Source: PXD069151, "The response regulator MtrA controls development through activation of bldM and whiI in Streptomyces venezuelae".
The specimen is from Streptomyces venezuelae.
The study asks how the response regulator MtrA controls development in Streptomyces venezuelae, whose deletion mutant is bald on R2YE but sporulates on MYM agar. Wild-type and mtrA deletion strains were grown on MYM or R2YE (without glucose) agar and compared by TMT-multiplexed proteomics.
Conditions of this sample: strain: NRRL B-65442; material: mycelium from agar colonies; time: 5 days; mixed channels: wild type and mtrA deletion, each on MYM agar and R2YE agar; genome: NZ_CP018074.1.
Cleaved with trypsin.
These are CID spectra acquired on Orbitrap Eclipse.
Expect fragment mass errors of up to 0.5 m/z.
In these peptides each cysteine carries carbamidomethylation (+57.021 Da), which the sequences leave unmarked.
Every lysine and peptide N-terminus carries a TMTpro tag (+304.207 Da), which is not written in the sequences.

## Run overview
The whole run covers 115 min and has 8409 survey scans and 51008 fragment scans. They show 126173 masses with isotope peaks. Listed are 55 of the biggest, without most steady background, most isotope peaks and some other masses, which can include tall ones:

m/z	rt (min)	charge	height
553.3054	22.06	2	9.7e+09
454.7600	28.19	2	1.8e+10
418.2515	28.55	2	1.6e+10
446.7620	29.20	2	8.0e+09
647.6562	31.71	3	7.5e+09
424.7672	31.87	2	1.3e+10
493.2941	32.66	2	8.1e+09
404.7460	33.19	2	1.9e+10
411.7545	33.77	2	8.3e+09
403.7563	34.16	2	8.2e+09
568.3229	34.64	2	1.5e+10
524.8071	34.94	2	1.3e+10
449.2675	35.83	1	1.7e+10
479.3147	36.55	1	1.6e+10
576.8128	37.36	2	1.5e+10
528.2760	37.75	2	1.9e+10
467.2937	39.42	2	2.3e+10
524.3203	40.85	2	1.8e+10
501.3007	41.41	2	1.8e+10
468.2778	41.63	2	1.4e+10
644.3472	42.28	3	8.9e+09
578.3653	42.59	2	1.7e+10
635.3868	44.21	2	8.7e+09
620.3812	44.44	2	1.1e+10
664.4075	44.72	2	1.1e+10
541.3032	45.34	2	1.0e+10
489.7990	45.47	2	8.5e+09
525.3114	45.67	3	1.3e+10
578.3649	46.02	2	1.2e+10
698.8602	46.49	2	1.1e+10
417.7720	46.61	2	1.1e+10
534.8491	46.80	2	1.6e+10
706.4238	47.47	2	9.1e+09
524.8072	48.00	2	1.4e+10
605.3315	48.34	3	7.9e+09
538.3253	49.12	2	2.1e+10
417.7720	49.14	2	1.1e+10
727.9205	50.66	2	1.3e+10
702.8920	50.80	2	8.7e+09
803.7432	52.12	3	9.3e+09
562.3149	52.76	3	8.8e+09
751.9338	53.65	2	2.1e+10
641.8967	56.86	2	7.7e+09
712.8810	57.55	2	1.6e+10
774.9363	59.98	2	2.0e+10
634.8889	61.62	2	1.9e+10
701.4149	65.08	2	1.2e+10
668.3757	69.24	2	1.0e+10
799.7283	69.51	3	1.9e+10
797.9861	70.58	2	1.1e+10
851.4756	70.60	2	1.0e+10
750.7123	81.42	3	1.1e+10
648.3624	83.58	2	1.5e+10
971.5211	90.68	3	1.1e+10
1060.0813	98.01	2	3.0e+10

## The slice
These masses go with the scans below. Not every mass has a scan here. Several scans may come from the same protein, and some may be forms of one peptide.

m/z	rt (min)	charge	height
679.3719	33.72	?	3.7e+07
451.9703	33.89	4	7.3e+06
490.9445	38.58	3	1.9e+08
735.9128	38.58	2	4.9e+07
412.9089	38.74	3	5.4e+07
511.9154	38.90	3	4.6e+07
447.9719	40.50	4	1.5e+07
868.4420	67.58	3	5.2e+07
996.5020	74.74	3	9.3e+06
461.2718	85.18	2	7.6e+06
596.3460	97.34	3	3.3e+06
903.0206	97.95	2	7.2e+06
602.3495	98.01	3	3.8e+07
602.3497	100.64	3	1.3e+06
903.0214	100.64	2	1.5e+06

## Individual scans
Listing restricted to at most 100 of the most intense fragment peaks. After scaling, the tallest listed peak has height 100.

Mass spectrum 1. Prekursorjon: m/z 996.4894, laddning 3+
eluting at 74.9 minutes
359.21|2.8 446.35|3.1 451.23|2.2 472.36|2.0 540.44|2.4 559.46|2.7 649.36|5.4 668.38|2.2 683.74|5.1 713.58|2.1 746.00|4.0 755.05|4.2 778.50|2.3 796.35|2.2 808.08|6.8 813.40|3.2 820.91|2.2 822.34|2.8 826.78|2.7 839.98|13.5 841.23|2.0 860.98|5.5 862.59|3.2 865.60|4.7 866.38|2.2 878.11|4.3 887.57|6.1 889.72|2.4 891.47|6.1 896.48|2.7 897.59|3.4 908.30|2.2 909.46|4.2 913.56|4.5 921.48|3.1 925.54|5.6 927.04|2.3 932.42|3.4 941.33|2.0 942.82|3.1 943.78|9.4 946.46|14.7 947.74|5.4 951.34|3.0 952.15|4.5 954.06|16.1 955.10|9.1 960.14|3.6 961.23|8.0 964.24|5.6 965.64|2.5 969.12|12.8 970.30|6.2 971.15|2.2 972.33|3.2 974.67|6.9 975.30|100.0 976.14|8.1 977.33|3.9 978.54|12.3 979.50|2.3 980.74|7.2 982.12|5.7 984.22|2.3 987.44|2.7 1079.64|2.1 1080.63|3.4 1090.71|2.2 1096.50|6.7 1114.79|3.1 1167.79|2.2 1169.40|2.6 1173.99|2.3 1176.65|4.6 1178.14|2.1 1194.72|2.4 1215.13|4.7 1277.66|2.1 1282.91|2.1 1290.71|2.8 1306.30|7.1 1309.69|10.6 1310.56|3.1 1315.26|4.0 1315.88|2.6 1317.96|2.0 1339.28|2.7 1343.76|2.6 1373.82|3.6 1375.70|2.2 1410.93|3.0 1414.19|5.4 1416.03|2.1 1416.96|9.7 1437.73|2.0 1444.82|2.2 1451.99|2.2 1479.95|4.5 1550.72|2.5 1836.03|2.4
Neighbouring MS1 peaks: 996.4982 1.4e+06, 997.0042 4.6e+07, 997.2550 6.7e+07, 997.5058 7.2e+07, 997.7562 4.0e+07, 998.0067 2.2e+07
Match: EFNTIAVDDGIAM(ox)GHGGM(ox)LYSLPSR (confidence 0.99)
Annotation: 359.21 [y3], 472.36 [y4], 559.46 [y5], 755.05 [y14(2+)], 796.35 [b4], 839.98 [y16(2+)], 891.47 [b5-H2O], 897.59 [y17(2+)], 909.46 [b5], 946.46 [b15(2+)], 975.30 [b16(2+)], 1079.64 [b7], 1176.65 [b8-H2O], 1194.72 [b8], 1215.13 [b20(2+)], 1277.66 [y24(2+)], 1290.71 [y12], 1309.69 [b9], 1310.56 [b9 iso1], 1315.26 [b22(2+)], 1437.73 [y13], 1550.72 [b12]

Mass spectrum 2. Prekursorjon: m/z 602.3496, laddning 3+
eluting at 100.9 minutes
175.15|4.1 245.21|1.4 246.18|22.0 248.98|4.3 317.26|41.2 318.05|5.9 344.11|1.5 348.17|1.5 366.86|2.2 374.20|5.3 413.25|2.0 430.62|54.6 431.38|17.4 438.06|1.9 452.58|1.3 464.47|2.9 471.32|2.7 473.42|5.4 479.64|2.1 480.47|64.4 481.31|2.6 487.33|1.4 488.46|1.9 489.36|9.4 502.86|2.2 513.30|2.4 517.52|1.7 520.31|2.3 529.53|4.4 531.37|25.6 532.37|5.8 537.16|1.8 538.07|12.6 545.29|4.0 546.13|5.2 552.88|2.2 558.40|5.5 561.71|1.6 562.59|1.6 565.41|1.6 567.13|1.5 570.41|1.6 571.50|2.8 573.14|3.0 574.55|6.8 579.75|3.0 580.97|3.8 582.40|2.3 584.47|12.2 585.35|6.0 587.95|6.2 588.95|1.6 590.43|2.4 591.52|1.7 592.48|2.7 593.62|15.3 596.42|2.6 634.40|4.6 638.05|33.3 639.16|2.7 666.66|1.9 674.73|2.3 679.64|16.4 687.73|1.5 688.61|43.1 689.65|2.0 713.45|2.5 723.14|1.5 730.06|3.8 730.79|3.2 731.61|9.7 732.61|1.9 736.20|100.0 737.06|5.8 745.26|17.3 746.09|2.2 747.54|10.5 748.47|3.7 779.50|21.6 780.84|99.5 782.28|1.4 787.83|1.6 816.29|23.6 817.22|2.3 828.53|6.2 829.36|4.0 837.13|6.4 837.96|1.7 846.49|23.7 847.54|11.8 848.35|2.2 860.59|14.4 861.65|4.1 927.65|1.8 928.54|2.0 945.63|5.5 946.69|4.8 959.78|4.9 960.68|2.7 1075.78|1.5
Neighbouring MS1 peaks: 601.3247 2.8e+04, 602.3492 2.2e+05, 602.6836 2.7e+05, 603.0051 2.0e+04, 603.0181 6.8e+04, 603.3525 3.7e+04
Match: SIELLVDEATLAAR (confidence 0.99)
Annotation: 175.15 [y1], 246.18 [y2], 317.26 [y3], 473.42 [y9(2+)], 480.47 [b6(2+)], 531.37 [y5], 532.37 [y5 iso1], 538.07 [b7(2+)], 584.47 [y6-H2O], 593.62 [b8-H2O(2+)], 634.40 [b3], 638.05 [b9(2+)], 679.64 [b10-H2O(2+)], 688.61 [b10(2+)], 713.45 [y7-H2O], 731.61 [y7], 732.61 [y7 iso1], 736.20 [b11-H2O(2+)], 745.26 [b11(2+)], 747.54 [b4], 748.47 [b4 iso1], 780.84 [b12(2+)], 816.29 [b13(2+)], 846.49 [y8], 847.54 [y8 iso1], 860.59 [b5], 861.65 [b5 iso1], 945.63 [y9], 959.78 [b6], 960.68 [b6 iso1]

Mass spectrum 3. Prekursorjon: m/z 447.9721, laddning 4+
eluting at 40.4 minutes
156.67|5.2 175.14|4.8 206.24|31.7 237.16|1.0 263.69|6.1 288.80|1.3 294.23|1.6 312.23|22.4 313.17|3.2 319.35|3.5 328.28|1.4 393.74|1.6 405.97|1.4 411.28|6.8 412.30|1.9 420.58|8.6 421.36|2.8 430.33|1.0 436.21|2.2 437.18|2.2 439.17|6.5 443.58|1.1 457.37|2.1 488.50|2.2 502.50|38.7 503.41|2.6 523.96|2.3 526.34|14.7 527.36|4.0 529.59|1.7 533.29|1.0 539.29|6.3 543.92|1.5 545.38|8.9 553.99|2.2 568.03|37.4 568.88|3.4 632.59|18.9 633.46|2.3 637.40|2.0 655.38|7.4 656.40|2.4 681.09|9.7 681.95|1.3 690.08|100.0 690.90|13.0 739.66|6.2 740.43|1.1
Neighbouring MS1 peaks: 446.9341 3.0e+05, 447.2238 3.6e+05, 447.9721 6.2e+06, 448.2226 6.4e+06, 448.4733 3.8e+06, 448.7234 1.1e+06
Match: DRTYYMEDVHR (confidence 0.99)
Annotation: 156.67 [y2(2+)], 175.14 [y1], 206.24 [y3(2+)], 263.69 [y4(2+)], 312.23 [y2], 411.28 [y3], 412.30 [y3 iso1], 502.50 [b5(2+)], 526.34 [y4], 527.36 [y4 iso1], 568.03 [b6(2+)], 632.59 [b7(2+)], 637.40 [y5-H2O], 655.38 [y5], 656.40 [y5 iso1], 681.09 [b8-H2O(2+)], 690.08 [b8(2+)]

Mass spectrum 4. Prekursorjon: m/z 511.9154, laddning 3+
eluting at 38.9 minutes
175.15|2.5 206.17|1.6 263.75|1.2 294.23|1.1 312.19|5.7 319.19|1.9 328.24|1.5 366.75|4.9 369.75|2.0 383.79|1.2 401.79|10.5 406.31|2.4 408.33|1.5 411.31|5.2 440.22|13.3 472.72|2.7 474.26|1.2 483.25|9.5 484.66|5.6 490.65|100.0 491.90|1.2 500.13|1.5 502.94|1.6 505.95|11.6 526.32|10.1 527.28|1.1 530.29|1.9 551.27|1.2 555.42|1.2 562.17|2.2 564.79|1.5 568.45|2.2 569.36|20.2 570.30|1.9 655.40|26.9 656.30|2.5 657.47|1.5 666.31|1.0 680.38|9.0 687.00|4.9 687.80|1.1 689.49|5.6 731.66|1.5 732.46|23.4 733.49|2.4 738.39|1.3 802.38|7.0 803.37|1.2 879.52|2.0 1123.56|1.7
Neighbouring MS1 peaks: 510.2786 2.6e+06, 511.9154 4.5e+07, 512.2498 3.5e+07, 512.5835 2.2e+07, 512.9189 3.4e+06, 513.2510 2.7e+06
Compared with scan 3, the neutral mass is about 255.13 Da lighter. Shared peaks include scan 3's y1, y2, y3, y4 and y5. Moved by the same mass, divided by the ion's charge: scan 3's b6(2+) to 440.22 (b4(2+) here), b8(2+) to 562.17 (b6(2+) here).
Match: TYYM(ox)EDVHR (confidence 0.99)
Annotation: 175.15 [y1], 312.19 [y2], 366.75 [b3(2+)], 401.79 [y6(2+)], 406.31 [b1], 411.31 [y3], 440.22 [b4(2+)], 483.25 [y7(2+)], 505.95 [p-H2O(3+)], 526.32 [y4], 527.28 [y4 iso1], 562.17 [b6(2+)], 569.36 [b2], 570.30 [b2 iso1], 655.40 [y5], 656.30 [y5 iso1], 680.38 [b8(2+)], 732.46 [b3], 733.49 [b3 iso1], 802.38 [y6], 803.37 [y6 iso1], 879.52 [b4], 1123.56 [b6]

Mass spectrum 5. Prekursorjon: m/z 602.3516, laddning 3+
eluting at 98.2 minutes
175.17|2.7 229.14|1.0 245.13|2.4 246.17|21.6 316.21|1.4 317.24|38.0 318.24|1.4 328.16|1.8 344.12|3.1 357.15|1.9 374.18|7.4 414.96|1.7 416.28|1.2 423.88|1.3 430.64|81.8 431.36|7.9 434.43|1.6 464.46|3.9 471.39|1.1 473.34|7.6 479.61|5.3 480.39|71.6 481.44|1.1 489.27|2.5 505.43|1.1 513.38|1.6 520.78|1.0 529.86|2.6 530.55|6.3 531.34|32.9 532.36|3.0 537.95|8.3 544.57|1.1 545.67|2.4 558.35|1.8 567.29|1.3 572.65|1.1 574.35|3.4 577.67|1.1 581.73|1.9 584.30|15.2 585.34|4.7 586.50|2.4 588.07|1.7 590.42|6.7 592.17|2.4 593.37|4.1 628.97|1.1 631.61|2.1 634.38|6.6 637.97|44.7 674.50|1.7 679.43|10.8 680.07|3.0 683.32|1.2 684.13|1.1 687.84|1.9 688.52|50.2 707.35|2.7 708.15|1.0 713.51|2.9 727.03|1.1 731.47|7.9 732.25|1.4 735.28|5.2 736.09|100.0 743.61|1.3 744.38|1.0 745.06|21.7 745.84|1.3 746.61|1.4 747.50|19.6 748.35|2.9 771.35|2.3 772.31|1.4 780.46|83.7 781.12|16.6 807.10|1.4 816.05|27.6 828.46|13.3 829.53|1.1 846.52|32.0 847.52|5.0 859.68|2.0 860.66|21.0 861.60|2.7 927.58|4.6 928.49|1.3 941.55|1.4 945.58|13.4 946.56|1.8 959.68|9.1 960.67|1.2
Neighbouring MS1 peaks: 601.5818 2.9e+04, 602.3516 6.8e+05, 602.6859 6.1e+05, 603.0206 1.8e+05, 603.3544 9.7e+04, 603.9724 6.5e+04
Same precursor as scan 2, but 3 min earlier. The peaks in common include that scan's y1, y2, y3, y5, y7, y8, y9 and y9(2+).
Match: SIELLVDEATLAAR (confidence 0.99)
Annotation: 175.17 [y1], 246.17 [y2], 317.24 [y3], 473.34 [y9(2+)], 480.39 [b6(2+)], 529.86 [y10(2+)], 531.34 [y5], 532.36 [y5 iso1], 537.95 [b7(2+)], 593.37 [b8-H2O(2+)], 634.38 [b3], 637.97 [b9(2+)], 679.43 [b10-H2O(2+)], 688.52 [b10(2+)], 713.51 [y7-H2O], 731.47 [y7], 736.09 [b11-H2O(2+)], 745.06 [b11(2+)], 747.50 [b4], 748.35 [b4 iso1], 780.46 [b12(2+)], 816.05 [b13(2+)], 828.46 [y8-H2O], 829.53 [y8-H2O iso1], 846.52 [y8], 847.52 [y8 iso1], 860.66 [b5], 861.60 [b5 iso1], 927.58 [y9-H2O], 928.49 [y9-H2O iso1], 945.58 [y9], 946.56 [y9 iso1], 959.68 [b6], 960.67 [b6 iso1]

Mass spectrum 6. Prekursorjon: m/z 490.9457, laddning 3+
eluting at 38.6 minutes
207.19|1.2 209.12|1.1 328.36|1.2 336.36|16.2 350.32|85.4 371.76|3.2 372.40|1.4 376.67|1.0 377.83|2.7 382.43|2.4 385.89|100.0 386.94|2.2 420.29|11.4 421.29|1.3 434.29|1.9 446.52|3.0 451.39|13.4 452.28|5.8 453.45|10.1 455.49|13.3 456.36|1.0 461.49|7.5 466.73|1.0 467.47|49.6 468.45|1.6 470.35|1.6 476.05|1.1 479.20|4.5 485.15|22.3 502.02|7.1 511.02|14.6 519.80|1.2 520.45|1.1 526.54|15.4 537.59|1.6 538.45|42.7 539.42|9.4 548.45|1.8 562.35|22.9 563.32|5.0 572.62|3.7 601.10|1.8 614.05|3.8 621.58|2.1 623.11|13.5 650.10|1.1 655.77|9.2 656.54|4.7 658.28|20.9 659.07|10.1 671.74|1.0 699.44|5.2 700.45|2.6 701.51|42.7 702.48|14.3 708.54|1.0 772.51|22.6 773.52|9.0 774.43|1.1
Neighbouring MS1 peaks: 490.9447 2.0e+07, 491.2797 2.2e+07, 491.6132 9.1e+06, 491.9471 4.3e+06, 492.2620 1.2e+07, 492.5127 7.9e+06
Match: DAAHAYSK (confidence 0.99)
Annotation: 350.32 [b4(2+)], 385.89 [b5(2+)], 420.29 [b1], 421.29 [b1 iso1], 451.39 [y1], 455.49 [y5(2+)], 467.47 [b6(2+)], 485.15 [p-H2O(3+)], 511.02 [b7(2+)], 526.54 [y7(2+)], 538.45 [y2], 539.42 [y2 iso1], 562.35 [b3], 563.32 [b3 iso1], 699.44 [b4], 700.45 [b4 iso1], 701.51 [y3], 702.48 [y3 iso1], 772.51 [y4], 773.52 [y4 iso1]

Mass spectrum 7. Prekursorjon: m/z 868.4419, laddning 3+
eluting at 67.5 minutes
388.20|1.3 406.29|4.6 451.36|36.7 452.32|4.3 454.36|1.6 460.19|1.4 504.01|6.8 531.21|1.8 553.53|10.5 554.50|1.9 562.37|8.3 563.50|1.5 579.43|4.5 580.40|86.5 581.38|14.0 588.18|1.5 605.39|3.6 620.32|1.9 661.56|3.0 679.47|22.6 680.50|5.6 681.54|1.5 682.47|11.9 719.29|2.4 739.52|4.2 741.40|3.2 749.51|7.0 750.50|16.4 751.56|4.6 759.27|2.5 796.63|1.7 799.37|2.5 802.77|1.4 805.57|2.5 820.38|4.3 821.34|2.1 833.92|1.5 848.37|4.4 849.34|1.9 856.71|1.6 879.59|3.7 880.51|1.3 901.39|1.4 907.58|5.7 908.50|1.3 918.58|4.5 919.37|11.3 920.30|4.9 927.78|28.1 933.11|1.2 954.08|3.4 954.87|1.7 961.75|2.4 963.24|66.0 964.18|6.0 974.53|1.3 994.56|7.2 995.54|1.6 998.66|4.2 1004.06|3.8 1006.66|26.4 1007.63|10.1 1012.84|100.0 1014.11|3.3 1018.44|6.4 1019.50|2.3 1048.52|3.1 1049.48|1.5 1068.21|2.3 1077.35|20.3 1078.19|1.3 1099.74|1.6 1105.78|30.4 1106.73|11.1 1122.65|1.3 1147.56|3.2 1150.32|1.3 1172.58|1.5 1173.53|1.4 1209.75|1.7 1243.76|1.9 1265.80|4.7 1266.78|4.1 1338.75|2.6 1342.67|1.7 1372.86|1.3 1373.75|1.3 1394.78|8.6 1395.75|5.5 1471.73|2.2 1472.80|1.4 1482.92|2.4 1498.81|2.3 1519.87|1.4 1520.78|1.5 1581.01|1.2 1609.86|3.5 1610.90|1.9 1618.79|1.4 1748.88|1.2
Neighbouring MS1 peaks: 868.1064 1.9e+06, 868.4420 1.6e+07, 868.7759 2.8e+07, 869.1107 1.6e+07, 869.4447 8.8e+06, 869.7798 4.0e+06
Match: TFEGPAVVCESQDEAVEK (confidence 0.99)
Annotation: 406.29 [b1], 451.36 [y1], 452.32 [y1 iso1], 553.53 [b2 or b8(2+)], 580.40 [y2], 581.38 [y2 iso1], 605.39 [y8(2+)], 679.47 [y3], 680.50 [y3 iso1], 682.47 [b3], 739.52 [b4], 750.50 [y4], 751.56 [y4 iso1], 799.37 [y11(2+)], 805.57 [b12(2+)], 879.59 [y5], 880.51 [y5 iso1], 907.58 [b6], 908.50 [b6 iso1], 918.58 [b14-H2O(2+)], 927.78 [b14(2+)], 954.08 [b15-H2O(2+)], 961.75 [y15(2+)], 963.24 [b15(2+)], 994.56 [y6], 995.54 [y6 iso1], 1006.66 [b7], 1007.63 [b7 iso1], 1012.84 [b16(2+)], 1068.21 [b17-H2O(2+)], 1077.35 [b17(2+)], 1105.78 [b8], 1106.73 [b8 iso1], 1265.80 [b9], 1266.78 [b9 iso1], 1338.75 [y9], 1394.78 [b10], 1395.75 [b10 iso1], 1498.81 [y10], 1609.86 [b12], 1610.90 [b12 iso1]

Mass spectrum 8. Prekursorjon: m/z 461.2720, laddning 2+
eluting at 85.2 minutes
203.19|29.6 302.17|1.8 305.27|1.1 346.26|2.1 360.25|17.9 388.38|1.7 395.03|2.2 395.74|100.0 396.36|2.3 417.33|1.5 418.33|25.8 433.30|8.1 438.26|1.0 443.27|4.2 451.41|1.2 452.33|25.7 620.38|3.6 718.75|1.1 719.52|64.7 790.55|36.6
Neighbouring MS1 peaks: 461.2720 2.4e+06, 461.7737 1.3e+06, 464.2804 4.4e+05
Match: no confident match

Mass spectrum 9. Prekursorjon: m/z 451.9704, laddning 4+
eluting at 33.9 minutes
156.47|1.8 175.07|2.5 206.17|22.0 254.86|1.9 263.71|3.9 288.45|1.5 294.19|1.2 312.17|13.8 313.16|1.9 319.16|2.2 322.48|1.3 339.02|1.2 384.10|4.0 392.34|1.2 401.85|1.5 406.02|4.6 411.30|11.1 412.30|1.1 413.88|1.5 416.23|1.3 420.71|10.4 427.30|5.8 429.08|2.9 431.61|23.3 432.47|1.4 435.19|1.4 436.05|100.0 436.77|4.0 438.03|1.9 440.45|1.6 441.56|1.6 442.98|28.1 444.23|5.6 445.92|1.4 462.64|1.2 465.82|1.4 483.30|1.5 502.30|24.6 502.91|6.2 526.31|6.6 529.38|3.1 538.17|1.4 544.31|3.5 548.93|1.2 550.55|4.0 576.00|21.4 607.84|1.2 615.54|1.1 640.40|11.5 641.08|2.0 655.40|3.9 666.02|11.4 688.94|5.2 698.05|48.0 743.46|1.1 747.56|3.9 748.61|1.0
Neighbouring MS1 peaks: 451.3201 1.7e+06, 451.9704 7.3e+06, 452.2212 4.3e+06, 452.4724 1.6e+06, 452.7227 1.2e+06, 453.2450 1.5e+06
Against scan 3, the neutral mass is about 15.99 Da heavier. Shared peaks include that scan's b5(2+), y1, y2, y3, y3(2+), y4, y4(2+) and y5. Moved by the same mass, divided by the ion's charge: scan 3's b6(2+) to 576.00, b7(2+) to 640.40, b8(2+) to 698.05.
Match: DRTYYM(ox)EDVHR (confidence 0.99)
Annotation: 175.07 [y1], 206.17 [y3(2+)], 263.71 [y4(2+)], 312.17 [y2], 319.16 [y5-H2O(2+)], 411.30 [y3], 412.30 [y3 iso1], 420.71 [b4(2+)], 502.30 [b5(2+)], 526.31 [y4], 576.00 [b6(2+)], 640.40 [b7(2+)], 655.40 [y5], 688.94 [b8-H2O(2+)], 698.05 [b8(2+)], 747.56 [b9(2+)]

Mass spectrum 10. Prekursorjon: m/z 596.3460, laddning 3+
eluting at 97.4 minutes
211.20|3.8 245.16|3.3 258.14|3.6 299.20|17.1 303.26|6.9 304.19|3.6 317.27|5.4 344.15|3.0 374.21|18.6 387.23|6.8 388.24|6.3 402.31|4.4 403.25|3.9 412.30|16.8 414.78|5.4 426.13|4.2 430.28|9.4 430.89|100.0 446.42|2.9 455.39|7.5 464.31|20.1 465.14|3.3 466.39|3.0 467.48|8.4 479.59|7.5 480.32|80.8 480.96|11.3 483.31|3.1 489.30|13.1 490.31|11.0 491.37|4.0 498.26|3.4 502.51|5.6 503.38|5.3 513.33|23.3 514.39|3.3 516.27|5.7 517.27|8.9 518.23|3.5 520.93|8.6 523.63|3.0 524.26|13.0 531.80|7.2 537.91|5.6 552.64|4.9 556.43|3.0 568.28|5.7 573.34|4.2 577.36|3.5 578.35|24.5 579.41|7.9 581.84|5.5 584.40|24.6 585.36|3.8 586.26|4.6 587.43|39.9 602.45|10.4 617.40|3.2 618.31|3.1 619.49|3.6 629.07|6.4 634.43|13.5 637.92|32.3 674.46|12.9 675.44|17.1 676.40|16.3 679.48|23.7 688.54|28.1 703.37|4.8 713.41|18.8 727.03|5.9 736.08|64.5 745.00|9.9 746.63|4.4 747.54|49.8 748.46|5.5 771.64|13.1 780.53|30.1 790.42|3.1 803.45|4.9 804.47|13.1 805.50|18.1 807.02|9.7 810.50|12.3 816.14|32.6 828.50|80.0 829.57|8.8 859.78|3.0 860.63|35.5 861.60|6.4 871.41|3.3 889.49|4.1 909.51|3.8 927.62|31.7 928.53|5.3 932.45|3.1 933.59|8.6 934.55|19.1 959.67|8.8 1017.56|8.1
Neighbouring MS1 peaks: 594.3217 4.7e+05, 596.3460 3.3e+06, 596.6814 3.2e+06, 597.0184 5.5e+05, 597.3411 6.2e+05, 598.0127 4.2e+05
Match: no peptide assigned

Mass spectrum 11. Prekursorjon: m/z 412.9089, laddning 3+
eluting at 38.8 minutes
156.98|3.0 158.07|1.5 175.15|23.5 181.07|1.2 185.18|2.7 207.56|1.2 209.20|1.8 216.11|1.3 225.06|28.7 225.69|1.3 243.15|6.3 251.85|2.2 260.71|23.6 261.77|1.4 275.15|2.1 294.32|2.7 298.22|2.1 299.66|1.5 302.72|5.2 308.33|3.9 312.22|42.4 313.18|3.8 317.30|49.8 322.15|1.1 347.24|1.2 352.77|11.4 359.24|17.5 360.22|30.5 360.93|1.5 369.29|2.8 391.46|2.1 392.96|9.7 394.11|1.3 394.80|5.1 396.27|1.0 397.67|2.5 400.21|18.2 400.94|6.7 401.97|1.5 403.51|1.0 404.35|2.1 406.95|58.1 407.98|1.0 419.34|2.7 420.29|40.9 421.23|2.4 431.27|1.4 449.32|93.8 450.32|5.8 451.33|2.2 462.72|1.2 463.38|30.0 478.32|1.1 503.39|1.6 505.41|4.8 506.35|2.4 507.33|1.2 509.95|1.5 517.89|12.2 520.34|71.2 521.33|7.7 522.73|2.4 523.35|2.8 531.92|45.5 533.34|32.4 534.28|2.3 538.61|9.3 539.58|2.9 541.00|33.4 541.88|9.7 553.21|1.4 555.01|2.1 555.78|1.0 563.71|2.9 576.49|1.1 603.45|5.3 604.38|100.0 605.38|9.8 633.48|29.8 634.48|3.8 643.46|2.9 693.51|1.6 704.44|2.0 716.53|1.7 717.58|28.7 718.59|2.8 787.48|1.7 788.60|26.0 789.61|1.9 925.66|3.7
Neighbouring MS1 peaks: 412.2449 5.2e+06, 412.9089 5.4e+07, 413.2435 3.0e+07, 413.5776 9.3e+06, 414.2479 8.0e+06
Match: DLALAHHR (confidence 0.99)
Annotation: 175.15 [y1], 225.06 [y3(2+)], 260.71 [y4(2+)], 312.22 [y2], 317.30 [y5(2+)], 352.77 [y6(2+)], 359.24 [b4(2+)], 394.80 [b5(2+)], 406.95 [p-H2O(3+)], 420.29 [b1], 421.23 [b1 iso1], 449.32 [y3], 450.32 [y3 iso1], 463.38 [b6(2+)], 505.41 [a2], 520.34 [y4], 521.33 [y4 iso1], 531.92 [b7(2+)], 533.34 [b2], 534.28 [b2 iso1], 604.38 [b3], 605.38 [b3 iso1], 633.48 [y5], 634.48 [y5 iso1], 704.44 [y6], 717.58 [b4], 718.59 [b4 iso1], 788.60 [b5], 789.61 [b5 iso1], 925.66 [b6]

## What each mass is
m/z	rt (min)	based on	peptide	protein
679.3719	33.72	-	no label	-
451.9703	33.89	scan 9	DRTYYM(ox)EDVHR	ilvD
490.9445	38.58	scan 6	DAAHAYSK	ilvD
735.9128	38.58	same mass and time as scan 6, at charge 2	DAAHAYSK	ilvD
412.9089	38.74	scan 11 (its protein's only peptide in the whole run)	DLALAHHR	papA (rests on one peptide)
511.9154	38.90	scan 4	TYYM(ox)EDVHR	ilvD
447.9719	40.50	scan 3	DRTYYMEDVHR	ilvD
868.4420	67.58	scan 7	TFEGPAVVCESQDEAVEK	ilvD
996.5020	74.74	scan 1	EFNTIAVDDGIAM(ox)GHGGM(ox)LYSLPSR	ilvD
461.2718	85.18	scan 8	no label	-
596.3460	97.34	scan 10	no label	-
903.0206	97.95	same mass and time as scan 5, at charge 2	SIELLVDEATLAAR	a variant or close relative of ilvD
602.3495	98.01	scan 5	SIELLVDEATLAAR	a variant or close relative of ilvD
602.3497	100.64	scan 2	SIELLVDEATLAAR	a variant or close relative of ilvD
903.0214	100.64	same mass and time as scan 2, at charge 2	SIELLVDEATLAAR	a variant or close relative of ilvD

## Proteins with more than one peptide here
- Scans 1, 2, 3, 4, 5, 6, 7 and 9: 6 peptides of Dihydroxy-acid dehydratase (ilvD, A0A5P2ATR5) or of its close relatives.